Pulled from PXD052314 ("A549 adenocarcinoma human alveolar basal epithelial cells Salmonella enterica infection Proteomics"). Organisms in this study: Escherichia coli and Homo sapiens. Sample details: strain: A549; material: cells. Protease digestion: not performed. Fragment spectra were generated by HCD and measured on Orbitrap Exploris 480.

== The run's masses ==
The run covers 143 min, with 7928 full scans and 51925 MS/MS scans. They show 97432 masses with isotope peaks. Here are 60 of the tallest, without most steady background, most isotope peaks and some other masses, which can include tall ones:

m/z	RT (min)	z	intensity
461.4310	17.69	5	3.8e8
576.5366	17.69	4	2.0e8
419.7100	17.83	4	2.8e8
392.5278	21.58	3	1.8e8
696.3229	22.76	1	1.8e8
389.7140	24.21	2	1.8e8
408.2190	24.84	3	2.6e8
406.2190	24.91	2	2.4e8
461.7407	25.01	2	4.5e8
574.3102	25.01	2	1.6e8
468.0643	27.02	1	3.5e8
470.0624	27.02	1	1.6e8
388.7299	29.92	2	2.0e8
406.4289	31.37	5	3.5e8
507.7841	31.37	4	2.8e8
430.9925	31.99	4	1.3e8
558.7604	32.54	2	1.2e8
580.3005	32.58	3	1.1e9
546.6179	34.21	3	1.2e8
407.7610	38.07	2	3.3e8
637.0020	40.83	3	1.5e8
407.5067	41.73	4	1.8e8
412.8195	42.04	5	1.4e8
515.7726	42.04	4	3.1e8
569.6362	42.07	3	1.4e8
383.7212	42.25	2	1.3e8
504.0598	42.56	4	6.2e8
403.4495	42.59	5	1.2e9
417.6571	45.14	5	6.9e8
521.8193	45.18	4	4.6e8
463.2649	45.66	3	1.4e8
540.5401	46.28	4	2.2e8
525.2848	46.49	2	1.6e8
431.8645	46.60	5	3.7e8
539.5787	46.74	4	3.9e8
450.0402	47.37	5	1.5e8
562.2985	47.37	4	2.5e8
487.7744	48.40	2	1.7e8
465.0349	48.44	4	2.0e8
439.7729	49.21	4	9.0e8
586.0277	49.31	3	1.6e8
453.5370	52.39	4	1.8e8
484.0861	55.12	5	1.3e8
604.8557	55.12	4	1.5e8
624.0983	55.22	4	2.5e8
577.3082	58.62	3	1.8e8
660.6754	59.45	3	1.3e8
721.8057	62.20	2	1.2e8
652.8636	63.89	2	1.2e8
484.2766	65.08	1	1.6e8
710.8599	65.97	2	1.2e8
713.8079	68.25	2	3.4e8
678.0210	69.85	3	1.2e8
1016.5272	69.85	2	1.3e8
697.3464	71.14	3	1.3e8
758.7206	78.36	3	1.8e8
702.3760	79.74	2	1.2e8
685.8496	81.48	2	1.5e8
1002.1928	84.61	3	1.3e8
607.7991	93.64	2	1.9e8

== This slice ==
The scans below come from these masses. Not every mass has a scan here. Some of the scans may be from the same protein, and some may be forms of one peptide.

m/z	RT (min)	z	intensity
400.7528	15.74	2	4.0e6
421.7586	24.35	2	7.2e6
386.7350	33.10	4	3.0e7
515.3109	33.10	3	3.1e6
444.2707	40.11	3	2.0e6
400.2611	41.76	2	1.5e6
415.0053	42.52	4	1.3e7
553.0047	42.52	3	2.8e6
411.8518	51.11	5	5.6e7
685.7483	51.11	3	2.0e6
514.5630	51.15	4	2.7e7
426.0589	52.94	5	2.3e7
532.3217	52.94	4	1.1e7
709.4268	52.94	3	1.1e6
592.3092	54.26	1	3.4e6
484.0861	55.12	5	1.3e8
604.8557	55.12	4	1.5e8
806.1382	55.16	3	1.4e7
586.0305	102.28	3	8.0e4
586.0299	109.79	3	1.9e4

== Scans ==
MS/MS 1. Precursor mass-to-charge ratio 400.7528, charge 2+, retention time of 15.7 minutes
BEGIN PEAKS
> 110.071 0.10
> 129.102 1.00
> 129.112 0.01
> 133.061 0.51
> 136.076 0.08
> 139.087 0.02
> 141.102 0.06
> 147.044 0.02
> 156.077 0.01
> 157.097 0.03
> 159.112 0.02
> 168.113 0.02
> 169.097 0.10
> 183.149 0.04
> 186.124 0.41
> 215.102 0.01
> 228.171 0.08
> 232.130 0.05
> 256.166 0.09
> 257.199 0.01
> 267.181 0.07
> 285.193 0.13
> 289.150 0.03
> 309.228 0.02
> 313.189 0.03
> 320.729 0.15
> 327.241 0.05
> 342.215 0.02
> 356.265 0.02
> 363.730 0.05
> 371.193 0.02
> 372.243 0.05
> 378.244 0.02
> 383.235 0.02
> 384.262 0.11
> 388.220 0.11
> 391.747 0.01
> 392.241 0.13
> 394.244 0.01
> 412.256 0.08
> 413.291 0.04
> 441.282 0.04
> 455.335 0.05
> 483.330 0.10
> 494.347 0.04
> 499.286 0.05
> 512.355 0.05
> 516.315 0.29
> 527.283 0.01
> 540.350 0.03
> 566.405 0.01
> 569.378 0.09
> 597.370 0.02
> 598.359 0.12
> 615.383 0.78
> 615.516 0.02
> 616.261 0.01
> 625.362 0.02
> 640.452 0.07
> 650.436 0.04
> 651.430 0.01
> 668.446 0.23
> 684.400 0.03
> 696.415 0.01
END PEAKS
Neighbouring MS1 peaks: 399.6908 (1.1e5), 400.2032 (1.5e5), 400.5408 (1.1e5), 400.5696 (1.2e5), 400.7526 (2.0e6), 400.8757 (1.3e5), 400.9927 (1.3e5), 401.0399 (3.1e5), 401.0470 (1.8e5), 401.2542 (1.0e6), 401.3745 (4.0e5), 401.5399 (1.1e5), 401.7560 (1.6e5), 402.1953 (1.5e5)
Labelled peaks:
mz,ion
129.102,int. VG-CO
615.383,y6
133.061,y1
186.124,b2
516.315,y5
668.446,b7
392.241,precursor-NH3++
285.193,b3
598.359,y6-NH3
384.262,int. VKVG
388.220,y4
169.097,b2-NH3
256.166,int. VGV
569.378,b6
228.171,int. KV
267.181,b3-H2O
640.452,a7
455.335,int. KVKV
512.355,b5
372.243,y7++
499.286,y5-NH3
327.241,int. VKV
232.130,y2
363.730,y7-NH3++
413.291,b4
650.436,b7-H2O
494.347,b5-H2O
157.097,int. VG
289.150,y3
371.193,y4-NH3
168.113,b2-H2O
356.265,int. KVK
391.747,precursor-H2O++
257.199,a3
215.102,y2-NH3
Putative peptide: GKVKVGVN
Confidence in the match: 99%
Protein: Glyceraldehyde-3-phosphate dehydrogenase (GAPDH, P04406)

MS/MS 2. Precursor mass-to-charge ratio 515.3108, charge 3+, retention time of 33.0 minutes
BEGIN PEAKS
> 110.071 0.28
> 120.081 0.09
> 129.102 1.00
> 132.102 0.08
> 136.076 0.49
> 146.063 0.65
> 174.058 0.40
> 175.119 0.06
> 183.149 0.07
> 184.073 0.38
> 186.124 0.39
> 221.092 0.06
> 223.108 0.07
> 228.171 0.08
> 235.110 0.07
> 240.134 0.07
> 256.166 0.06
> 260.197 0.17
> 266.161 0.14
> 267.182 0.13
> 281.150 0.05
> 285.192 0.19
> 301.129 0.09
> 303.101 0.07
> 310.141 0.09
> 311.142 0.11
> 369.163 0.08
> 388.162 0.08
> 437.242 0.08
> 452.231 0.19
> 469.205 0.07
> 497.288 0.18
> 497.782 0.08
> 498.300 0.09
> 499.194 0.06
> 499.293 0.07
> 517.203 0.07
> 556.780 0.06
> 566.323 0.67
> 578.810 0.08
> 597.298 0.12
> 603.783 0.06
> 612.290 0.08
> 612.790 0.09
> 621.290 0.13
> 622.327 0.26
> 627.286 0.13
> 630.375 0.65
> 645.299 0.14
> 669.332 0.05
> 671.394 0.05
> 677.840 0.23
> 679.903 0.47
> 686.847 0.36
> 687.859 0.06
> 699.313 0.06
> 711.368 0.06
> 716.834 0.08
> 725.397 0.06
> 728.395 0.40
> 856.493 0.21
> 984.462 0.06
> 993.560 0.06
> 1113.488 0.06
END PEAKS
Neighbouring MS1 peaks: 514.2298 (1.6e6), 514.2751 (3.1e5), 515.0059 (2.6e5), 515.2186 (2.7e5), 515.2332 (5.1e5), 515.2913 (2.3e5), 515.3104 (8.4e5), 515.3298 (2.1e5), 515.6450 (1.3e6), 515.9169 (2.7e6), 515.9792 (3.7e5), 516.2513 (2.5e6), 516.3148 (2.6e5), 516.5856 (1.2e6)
Labelled peaks:
mz,ion
566.323,y11++
630.375,y12++
679.903,y13++
186.124,b2
285.192,b3
267.182,b3-H2O
120.081,F immonium
256.166,int. VGV
175.119,y1
671.394,y13-NH3++
Putative peptide: GKVKVGVNGFGRIGR
Confidence in the match: 90%
Protein: Glyceraldehyde-3-phosphate dehydrogenase (GAPDH, P04406)

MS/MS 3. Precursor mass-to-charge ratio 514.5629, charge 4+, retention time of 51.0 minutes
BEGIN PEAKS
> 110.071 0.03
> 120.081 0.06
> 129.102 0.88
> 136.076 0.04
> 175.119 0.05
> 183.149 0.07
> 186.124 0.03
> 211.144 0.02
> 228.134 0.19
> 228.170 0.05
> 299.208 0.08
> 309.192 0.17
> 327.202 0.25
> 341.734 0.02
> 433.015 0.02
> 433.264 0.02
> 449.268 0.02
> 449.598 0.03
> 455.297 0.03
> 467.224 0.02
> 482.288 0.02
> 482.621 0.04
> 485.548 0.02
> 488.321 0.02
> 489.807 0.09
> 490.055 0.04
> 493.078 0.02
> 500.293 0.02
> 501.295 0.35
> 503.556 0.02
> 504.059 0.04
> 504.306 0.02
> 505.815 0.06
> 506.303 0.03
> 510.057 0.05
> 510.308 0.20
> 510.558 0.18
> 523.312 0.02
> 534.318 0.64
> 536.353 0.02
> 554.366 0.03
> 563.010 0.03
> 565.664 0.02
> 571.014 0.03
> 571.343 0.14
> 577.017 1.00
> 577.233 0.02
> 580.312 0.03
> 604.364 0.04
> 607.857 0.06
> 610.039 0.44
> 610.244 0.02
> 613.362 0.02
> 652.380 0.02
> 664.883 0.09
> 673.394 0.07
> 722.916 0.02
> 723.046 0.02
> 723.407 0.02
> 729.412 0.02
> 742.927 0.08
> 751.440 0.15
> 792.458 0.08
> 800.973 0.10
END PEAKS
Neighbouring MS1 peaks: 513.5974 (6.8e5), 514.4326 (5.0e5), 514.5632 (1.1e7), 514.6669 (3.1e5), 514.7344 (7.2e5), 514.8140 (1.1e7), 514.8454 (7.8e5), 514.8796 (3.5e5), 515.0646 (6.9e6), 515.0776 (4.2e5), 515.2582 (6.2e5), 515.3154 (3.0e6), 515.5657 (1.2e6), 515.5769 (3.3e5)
Labelled peaks:
mz,ion
577.017,y16+++
534.318,y15+++
610.039,y17+++
501.295,y14+++
327.202,b3
510.308,precursor-NH3++++
228.134,b2
510.558,precursor-NH3++++ M+1
309.192,b3-H2O
751.440,y14++
800.973,y15++
489.807,y18++++
664.883,y12-NH3++
742.927,y14-NH3++
792.458,y15-NH3++
299.208,a3
673.394,y12++
607.857,y11-NH3++
120.081,F immonium
505.815,y9-NH3++
175.119,y1
510.057,precursor-H2O++++
228.170,int. KV
490.055,y18++++ M+1
554.366,b5
455.297,b4
488.321,y4
536.353,b5-H2O
433.264,y16++++ M+1
449.268,y12+++
523.312,b15+++
482.288,y13+++
433.015,y16++++
Putative peptide: [+42.0106]-GKVKVGVNGFGRIGRLVTR
Confidence in the match: 90%
Protein: Glyceraldehyde-3-phosphate dehydrogenase (GAPDH, P04406)

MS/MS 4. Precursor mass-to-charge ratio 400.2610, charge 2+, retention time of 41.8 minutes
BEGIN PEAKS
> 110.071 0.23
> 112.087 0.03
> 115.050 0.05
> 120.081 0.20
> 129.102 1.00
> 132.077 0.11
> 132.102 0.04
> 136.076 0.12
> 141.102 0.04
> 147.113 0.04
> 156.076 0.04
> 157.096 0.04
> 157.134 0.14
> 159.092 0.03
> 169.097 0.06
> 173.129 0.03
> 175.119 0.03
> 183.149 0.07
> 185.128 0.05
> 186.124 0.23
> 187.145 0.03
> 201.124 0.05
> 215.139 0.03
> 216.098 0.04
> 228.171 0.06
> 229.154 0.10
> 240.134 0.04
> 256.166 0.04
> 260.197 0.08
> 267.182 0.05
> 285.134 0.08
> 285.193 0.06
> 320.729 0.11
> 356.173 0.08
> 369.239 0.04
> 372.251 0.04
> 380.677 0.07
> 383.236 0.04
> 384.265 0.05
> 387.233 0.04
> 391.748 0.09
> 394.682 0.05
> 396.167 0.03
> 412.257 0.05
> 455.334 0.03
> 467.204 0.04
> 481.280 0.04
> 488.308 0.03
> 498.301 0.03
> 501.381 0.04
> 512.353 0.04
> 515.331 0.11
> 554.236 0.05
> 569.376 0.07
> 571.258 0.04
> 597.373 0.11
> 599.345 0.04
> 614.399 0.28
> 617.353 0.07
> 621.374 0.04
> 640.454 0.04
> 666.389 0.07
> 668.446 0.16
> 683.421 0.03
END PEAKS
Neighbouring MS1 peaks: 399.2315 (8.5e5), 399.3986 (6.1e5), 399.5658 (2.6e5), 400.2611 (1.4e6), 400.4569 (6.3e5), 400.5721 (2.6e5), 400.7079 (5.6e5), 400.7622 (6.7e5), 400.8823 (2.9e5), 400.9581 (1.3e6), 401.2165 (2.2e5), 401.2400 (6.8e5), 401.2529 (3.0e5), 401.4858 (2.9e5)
Relative to scan 1, the neutral mass is about 0.98 Da lighter. Recurring here: that scan's b2, b3, b5, b6 and b7. Shifted by that mass: scan 1's y1 to 132.077, y4 to 387.233, y5 to 515.331, y6 to 614.399.
Labelled peaks:
mz,ion
614.399,y6
186.124,b2
668.446,b7
132.077,y1
515.331,y5
597.373,y6-NH3
391.748,precursor-NH3++
569.376,b6
169.097,b2-NH3
285.193,b3
115.050,y1-NH3
267.182,b3-H2O
640.454,a7
256.166,int. VGV
387.233,y4
512.353,b5
455.334,int. KVKV
498.301,y5-NH3
Putative peptide: GKVKVGVN-[-0.9840]
Confidence in the match: 99%
Protein: Glyceraldehyde-3-phosphate dehydrogenase (GAPDH, P04406)

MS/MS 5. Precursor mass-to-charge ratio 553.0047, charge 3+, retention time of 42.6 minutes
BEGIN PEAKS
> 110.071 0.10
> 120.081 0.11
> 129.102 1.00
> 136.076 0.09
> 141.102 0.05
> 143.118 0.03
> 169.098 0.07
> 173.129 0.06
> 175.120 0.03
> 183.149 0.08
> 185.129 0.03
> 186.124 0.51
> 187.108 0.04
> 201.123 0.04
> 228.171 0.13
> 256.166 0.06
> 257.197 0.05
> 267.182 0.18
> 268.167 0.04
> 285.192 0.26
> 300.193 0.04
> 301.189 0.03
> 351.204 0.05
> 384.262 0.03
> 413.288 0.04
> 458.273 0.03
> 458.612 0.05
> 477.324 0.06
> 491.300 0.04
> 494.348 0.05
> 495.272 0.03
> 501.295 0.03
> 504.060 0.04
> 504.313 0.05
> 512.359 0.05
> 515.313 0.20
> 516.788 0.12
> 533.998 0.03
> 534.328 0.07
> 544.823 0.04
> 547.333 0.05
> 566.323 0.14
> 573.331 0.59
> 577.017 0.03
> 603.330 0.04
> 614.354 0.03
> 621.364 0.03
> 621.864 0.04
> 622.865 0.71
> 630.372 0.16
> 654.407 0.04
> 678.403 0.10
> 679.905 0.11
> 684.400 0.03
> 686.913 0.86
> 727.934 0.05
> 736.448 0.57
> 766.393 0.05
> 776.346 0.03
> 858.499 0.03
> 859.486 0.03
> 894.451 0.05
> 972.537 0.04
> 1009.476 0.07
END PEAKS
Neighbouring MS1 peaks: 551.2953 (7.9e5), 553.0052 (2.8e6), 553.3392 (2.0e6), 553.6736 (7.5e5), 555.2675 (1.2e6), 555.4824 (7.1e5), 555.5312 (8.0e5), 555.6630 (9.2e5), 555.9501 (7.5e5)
Against scan 2, the neutral mass is about 113.08 Da heavier. Recurring here: that scan's b2 and b3. Moved by the same mass, divided by the ion's charge: that scan's y11++ to 622.865 (y12++ here), y12++ to 686.913 (y13++ here), y13++ to 736.448 (y14++ here).
Labelled peaks:
mz,ion
686.913,y13++
622.865,y12++
573.331,y11++
736.448,y14++
186.124,b2
285.192,b3
267.182,b3-H2O
228.171,int. KV
120.081,F immonium
678.403,y13-NH3++
169.098,b2-NH3
256.166,int. VGV
727.934,y14-NH3++
512.359,b5
547.333,precursor-NH3+++
257.197,a3
494.348,b5-H2O
413.288,b4
972.537,y9-NH3
544.823,y10++
654.407,y6-NH3
491.300,y14+++
268.167,b3-NH3
533.998,y15+++
614.354,y12-NH3++
384.262,int. VKVG
858.499,y8-NH3
Putative peptide: GKVKVGVNGFGRIGRL
Confidence in the match: 90%
Protein: Glyceraldehyde-3-phosphate dehydrogenase (GAPDH, P04406)

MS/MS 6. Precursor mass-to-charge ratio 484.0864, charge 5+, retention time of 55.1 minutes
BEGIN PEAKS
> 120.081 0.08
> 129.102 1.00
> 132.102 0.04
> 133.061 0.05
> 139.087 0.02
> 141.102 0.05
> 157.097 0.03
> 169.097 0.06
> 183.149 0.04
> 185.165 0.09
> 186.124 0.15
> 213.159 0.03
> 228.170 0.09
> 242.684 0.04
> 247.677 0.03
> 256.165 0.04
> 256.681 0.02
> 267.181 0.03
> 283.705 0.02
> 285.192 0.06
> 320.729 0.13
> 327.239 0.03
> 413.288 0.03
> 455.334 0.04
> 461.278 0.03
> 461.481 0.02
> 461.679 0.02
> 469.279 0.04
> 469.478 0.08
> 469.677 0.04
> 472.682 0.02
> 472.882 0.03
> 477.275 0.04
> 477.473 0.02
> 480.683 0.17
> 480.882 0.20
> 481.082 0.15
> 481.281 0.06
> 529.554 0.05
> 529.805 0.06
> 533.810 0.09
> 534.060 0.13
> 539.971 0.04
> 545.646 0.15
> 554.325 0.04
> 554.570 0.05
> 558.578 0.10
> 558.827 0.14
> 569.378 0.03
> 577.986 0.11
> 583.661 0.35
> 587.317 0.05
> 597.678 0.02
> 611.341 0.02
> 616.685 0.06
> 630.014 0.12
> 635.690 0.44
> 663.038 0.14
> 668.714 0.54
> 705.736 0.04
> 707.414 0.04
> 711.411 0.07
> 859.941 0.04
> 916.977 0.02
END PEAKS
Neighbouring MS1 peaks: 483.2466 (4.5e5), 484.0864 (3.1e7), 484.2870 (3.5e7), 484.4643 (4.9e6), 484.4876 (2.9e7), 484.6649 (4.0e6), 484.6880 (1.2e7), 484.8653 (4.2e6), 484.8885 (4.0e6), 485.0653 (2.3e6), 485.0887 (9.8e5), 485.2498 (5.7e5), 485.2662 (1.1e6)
Relative to scan 5, the neutral mass is about 759.40 Da heavier. Recurring here: scan 5's b2, b3 and b4.
Labelled peaks:
mz,ion
668.714,y19+++
635.690,y18+++
583.661,y16+++
480.882,precursor-NH3^5 M+1
480.683,precursor-NH3^5
545.646,y15+++
481.082,precursor-NH3^5 M+2
186.124,b2
120.081,F immonium
711.411,y20+++
285.192,b3
616.685,y17+++
481.281,precursor-NH3^5 M+3
169.097,b2-NH3
133.061,y1
707.414,y13-NH3++
256.165,int. VGV
455.334,int. KVKV
267.181,b3-H2O
472.882,y22^5 M+1
569.378,b6
327.239,int. VKV
413.288,b4
247.677,b5-H2O++
256.681,b5++
472.682,y22^5
Putative peptide: GKVKVGVNGFGRIGRLVTRAAFN
Confidence in the match: 90%
Protein: Glyceraldehyde-3-phosphate dehydrogenase (GAPDH, P04406)

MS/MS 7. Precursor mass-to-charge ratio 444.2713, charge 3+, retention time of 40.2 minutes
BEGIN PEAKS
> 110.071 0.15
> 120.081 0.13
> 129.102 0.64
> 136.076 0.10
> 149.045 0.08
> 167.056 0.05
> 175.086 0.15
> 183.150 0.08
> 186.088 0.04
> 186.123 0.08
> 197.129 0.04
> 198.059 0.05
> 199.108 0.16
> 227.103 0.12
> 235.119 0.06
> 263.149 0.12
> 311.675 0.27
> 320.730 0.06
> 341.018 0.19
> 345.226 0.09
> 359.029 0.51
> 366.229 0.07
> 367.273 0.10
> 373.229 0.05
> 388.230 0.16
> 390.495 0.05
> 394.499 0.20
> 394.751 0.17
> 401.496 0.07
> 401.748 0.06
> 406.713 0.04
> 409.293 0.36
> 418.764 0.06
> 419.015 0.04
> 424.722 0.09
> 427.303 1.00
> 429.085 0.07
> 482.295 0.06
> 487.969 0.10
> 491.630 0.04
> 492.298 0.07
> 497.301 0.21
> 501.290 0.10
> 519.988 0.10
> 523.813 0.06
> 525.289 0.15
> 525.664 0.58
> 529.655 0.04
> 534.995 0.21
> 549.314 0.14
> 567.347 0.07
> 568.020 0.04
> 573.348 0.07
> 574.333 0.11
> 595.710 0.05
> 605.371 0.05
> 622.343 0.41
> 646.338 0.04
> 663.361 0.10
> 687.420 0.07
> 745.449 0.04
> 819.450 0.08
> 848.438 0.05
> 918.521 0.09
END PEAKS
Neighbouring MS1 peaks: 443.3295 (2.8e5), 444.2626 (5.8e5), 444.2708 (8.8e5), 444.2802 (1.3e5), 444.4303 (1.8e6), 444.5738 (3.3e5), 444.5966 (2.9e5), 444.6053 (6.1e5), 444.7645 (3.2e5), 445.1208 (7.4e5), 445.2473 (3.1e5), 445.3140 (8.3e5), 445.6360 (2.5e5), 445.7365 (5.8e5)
Compared with scan 2, the neutral mass is about 213.12 Da lighter. Recurring here: that scan's b2. Shifted by that mass, divided by the ion's charge: scan 2's y12++ to 523.813 (y10++ here), y13++ to 573.348 (y11++ here).
Labelled peaks:
mz,ion
549.314,y5
120.081,F immonium
663.361,y6
918.521,y9
345.226,y3
186.123,b2
819.450,y8
492.298,y4
573.348,y11++
523.813,y10++
646.338,y6-NH3
Putative peptide: GKVKVGVNGFGRI
Confidence in the match: 90%
Protein: Glyceraldehyde-3-phosphate dehydrogenase (GAPDH, P04406)

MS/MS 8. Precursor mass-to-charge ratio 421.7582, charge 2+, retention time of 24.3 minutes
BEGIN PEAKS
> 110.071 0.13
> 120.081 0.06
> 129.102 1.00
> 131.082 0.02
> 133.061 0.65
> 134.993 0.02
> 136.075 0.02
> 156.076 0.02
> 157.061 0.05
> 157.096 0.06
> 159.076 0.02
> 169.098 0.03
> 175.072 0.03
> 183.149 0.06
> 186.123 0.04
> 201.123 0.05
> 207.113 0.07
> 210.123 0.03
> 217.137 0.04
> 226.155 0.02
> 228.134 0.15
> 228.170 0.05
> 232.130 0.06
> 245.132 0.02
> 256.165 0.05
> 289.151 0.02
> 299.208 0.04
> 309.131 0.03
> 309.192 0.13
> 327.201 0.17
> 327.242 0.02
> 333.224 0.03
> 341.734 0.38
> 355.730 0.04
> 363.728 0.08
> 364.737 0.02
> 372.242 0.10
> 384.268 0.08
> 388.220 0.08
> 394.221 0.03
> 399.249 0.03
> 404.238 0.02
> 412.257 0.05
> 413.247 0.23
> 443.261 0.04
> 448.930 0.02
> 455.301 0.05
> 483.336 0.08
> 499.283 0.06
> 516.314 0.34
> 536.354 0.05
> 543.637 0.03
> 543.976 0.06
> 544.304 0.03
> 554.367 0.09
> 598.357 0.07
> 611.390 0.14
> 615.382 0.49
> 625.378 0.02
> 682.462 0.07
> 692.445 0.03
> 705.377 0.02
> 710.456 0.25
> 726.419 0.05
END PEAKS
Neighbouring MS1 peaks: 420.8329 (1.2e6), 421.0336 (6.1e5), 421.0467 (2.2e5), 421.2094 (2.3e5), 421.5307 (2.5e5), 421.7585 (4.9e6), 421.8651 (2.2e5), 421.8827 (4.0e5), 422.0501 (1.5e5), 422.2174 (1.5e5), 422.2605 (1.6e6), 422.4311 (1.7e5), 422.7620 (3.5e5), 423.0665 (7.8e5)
Against scan 1, this peptide measures about 42.01 Da heavier. The peaks in common include scan 1's y1, y2, y3, y4, y5, y6 and y7++. Shifted by that mass: that scan's b2 to 228.134, b3 to 327.201, b4 to 455.301, b5 to 554.367, b6 to 611.390.
Labelled peaks:
mz,ion
129.102,int. VG-CO
133.061,y1
615.382,y6
516.314,y5
710.456,b7
413.247,precursor-NH3++
327.201,b3
228.134,b2
611.390,b6
309.192,b3-H2O
372.242,y7++
554.367,b5
388.220,y4
363.728,y7-NH3++
598.357,y6-NH3
682.462,a7
157.096,int. VG
499.283,y5-NH3
232.130,y2
455.301,b4
536.354,b5-H2O
256.165,int. VGV
228.170,int. KV
299.208,a3
355.730,b7++
692.445,b7-H2O
210.123,b2-H2O
289.151,y3
Putative peptide: [+42.0106]-GKVKVGVN
Confidence in the match: 99%
Protein: Glyceraldehyde-3-phosphate dehydrogenase (GAPDH, P04406)

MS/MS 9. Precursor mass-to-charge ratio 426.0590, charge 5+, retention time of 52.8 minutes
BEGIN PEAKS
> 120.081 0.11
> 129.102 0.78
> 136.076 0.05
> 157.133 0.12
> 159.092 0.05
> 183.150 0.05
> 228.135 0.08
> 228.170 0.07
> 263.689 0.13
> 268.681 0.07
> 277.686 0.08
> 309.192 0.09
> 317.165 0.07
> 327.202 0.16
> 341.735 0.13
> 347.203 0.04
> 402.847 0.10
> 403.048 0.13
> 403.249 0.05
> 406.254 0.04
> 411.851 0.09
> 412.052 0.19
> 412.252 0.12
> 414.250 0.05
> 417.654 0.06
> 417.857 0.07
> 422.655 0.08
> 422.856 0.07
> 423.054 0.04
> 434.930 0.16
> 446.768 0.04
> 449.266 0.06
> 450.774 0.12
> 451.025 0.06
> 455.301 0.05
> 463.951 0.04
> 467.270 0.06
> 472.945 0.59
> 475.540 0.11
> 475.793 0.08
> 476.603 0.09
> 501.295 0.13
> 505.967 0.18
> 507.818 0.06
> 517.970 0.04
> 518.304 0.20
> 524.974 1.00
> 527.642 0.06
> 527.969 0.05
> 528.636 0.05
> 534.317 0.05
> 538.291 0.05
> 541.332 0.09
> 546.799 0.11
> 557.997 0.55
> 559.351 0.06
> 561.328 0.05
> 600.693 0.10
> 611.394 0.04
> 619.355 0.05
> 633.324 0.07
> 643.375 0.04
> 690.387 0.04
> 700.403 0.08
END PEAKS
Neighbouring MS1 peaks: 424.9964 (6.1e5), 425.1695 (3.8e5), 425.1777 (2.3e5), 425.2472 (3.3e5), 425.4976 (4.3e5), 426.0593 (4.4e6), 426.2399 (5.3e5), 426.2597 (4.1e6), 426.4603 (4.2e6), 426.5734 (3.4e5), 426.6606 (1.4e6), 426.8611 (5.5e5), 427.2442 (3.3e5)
Relative to scan 3, this peptide measures about 71.04 Da heavier. Recurring here: scan 3's b2, b3 and b4. Moved by the same mass, divided by the ion's charge: that scan's y4 to 559.351 (y5 here), y12+++ to 472.945 (y13+++ here), y13+++ to 505.967 (y14+++ here), y14+++ to 524.974 (y15+++ here), y15+++ to 557.997 (y16+++ here).
Labelled peaks:
mz,ion
524.974,y15+++
472.945,y13+++
557.997,y16+++
505.967,y14+++
327.202,b3
434.930,y12+++
120.081,F immonium
600.693,y17+++
541.332,y10-NH3++
309.192,b3-H2O
228.135,b2
277.686,b5++
422.655,precursor-NH3^5
700.403,y13-NH3++
228.170,int. KV
422.856,precursor-NH3^5 M+1
268.681,b5-H2O++
559.351,y5
455.301,b4
611.394,b6
423.054,precursor-NH3^5 M+2
643.375,y12-NH3++
406.254,y19^5
347.203,y3
Putative peptide: [+42.0106]-GKVKVGVNGFGRIGRLVTRA
Confidence in the match: 90%
Protein: Glyceraldehyde-3-phosphate dehydrogenase (GAPDH, P04406)

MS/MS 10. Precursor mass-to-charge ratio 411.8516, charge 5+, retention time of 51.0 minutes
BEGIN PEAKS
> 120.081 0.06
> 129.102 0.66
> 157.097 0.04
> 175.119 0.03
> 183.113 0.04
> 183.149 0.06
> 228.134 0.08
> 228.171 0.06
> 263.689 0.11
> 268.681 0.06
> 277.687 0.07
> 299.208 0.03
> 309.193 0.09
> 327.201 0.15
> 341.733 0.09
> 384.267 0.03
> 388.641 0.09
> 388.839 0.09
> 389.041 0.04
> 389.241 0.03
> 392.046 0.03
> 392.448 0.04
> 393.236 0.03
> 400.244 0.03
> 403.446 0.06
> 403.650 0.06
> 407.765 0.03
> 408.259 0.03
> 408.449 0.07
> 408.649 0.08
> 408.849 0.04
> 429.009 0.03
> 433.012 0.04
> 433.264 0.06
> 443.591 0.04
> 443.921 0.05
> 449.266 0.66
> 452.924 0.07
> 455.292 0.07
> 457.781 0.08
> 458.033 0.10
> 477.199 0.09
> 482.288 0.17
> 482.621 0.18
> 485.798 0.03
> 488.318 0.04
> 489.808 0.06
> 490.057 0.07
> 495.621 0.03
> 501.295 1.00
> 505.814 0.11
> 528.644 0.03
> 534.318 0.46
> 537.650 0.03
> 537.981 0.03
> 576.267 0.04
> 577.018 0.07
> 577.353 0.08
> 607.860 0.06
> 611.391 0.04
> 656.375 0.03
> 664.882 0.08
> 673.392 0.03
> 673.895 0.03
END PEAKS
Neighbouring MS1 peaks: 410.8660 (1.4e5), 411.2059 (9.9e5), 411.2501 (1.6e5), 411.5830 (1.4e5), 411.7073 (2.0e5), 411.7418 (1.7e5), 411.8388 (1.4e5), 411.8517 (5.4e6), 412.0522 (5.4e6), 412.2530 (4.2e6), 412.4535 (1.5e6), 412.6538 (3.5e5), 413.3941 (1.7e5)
Same neutral mass as scan 3, at another charge and at about the same time. The peaks in common include scan 3's y1, y4, y12++, y12+++, y13+++, y14+++, y15+++ and y16+++.
Labelled peaks:
mz,ion
501.295,y14+++
129.102,int. VG-CO
449.266,y12+++
534.318,y15+++
482.621,y13+++ M+1
482.288,y13+++
327.201,b3
505.814,y9-NH3++
309.193,b3-H2O
577.353,y16+++ M+1
228.134,b2
664.882,y12-NH3++
408.649,precursor-NH3^5 M+1
577.018,y16+++
408.449,precursor-NH3^5
455.292,b4
277.687,b5++
228.171,int. KV
268.681,b5-H2O++
120.081,F immonium
607.860,y11-NH3++
157.097,int. VG
408.849,precursor-NH3^5 M+2
488.318,y4
611.391,b6
407.765,y7++
175.119,y1
673.895,y12++ M+1
392.046,y18^5
299.208,a3
673.392,y12++
Putative peptide: [+42.0106]-GKVKVGVNGFGRIGRLVTR
Confidence in the match: 99%
Protein: Glyceraldehyde-3-phosphate dehydrogenase (GAPDH, P04406)

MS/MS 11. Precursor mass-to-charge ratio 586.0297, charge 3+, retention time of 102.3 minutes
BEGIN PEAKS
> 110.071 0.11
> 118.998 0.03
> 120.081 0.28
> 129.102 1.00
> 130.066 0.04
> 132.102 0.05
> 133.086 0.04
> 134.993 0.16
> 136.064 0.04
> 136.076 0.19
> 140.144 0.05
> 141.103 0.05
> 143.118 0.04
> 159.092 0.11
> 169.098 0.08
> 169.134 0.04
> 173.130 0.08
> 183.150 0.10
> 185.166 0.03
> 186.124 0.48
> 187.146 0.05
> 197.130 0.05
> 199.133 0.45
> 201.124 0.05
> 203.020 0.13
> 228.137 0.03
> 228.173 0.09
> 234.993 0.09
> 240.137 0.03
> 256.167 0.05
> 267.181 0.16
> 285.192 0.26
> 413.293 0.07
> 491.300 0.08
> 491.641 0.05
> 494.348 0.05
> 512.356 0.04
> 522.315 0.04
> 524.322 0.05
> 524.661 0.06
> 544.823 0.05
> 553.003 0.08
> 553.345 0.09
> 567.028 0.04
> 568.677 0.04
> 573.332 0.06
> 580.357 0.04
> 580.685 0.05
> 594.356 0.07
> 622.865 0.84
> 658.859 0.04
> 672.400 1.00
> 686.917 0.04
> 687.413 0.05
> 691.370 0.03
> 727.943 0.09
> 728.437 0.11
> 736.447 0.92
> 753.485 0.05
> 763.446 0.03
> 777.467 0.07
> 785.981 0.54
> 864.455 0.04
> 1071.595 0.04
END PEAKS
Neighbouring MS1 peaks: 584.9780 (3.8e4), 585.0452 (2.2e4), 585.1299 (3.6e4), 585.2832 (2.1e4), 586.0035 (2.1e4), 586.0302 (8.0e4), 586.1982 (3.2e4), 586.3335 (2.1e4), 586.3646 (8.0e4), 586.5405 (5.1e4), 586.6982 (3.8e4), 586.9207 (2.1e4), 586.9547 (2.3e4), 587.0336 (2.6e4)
Compared with scan 5, this peptide measures about 99.08 Da heavier. Recurring here: that scan's b2, b3 and b5. Shifted by that mass, divided by the ion's charge: that scan's y10++ to 594.356 (y11++ here), y11++ to 622.865 (y12++ here), y12++ to 672.400 (y13++ here), y13++ to 736.447 (y14++ here), y14++ to 785.981 (y15++ here).
Labelled peaks:
mz,ion
672.400,y13++
736.447,y14++
622.865,y12++
785.981,y15++
186.124,b2
120.081,F immonium
285.192,b3
267.181,b3-H2O
228.173,int. KV
169.098,b2-NH3
491.300,y14+++
777.467,y15-NH3++
594.356,y11++
524.661,y15+++ M+1
524.322,y15+++
544.823,y10++
494.348,b5-H2O
256.167,int. VGV
512.356,b5
580.357,precursor-NH3+++
Putative peptide: GKVKVGVNGFGRIGRLV
Confidence in the match: 90%
Protein: Glyceraldehyde-3-phosphate dehydrogenase (GAPDH, P04406)

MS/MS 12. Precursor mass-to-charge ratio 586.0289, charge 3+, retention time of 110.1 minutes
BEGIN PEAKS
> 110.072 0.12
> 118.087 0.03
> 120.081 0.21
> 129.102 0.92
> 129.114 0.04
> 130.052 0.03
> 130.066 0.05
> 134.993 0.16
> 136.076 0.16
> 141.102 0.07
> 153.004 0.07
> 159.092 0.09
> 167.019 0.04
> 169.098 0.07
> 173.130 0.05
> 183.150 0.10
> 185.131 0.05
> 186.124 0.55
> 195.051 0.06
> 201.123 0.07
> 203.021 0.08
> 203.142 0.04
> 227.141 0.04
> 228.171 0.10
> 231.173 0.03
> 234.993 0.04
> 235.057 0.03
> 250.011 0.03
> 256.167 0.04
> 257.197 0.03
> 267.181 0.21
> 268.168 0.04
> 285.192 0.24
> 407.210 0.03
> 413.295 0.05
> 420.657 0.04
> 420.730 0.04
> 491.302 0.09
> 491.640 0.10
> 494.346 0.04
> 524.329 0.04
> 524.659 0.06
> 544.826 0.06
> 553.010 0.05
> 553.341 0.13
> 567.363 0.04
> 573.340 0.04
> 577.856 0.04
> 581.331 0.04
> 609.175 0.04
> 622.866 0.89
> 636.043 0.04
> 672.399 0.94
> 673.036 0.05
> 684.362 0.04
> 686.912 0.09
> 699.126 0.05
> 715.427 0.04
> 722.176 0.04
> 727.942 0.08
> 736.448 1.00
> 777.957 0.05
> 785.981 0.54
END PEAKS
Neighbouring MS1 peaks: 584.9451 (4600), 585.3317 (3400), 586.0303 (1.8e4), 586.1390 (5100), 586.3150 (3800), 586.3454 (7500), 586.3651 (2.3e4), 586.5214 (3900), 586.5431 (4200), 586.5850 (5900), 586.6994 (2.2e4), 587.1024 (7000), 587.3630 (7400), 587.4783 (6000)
Same precursor as scan 11, but 8 min later. Shared peaks include scan 11's b2, b3, y10++, y12++, y13++, y14++, y14+++ and y15++.
Labelled peaks:
mz,ion
736.448,y14++
672.399,y13++
622.866,y12++
186.124,b2
785.981,y15++
285.192,b3
120.081,F immonium
267.181,b3-H2O
491.640,y14+++ M+1
228.171,int. KV
491.302,y14+++
727.942,y14-NH3++
169.098,b2-NH3
544.826,y10++
256.167,int. VGV
268.168,b3-NH3
494.346,b5-H2O
129.114,R immonium
118.087,y1
257.197,a3
231.173,y2
Putative peptide: GKVKVGVNGFGRIGRLV
Confidence in the match: 90%
Protein: Glyceraldehyde-3-phosphate dehydrogenase (GAPDH, P04406)

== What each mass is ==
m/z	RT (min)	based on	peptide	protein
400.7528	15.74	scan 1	GKVKVGVN	GAPDH
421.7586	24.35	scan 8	[+42.0106]-GKVKVGVN	GAPDH
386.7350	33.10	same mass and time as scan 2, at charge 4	GKVKVGVNGFGRIGR	GAPDH
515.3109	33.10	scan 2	GKVKVGVNGFGRIGR	GAPDH
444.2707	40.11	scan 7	GKVKVGVNGFGRI	GAPDH
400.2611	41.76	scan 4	GKVKVGVN-[-0.9840]	GAPDH
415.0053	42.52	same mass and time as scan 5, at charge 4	GKVKVGVNGFGRIGRL	GAPDH
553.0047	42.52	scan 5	GKVKVGVNGFGRIGRL	GAPDH
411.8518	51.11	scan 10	[+42.0106]-GKVKVGVNGFGRIGRLVTR	GAPDH
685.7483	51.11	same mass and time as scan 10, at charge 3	[+42.0106]-GKVKVGVNGFGRIGRLVTR	GAPDH
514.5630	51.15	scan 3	[+42.0106]-GKVKVGVNGFGRIGRLVTR	GAPDH
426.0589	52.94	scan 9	[+42.0106]-GKVKVGVNGFGRIGRLVTRA	GAPDH
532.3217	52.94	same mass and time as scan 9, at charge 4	[+42.0106]-GKVKVGVNGFGRIGRLVTRA	GAPDH
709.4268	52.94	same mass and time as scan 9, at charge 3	[+42.0106]-GKVKVGVNGFGRIGRLVTRA	GAPDH
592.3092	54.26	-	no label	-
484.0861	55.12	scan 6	GKVKVGVNGFGRIGRLVTRAAFN	GAPDH
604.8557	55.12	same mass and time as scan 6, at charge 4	GKVKVGVNGFGRIGRLVTRAAFN	GAPDH
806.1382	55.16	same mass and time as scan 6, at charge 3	GKVKVGVNGFGRIGRLVTRAAFN	GAPDH
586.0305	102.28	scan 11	GKVKVGVNGFGRIGRLV	GAPDH
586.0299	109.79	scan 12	GKVKVGVNGFGRIGRLV	GAPDH

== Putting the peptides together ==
- Scans 1, 2, 3, 4, 5, 6, 7, 8, 9, 10, 11 and 12: 8 peptides of Glyceraldehyde-3-phosphate dehydrogenase (GAPDH, P04406). These scans cover residues 2-24 of its 335 residues.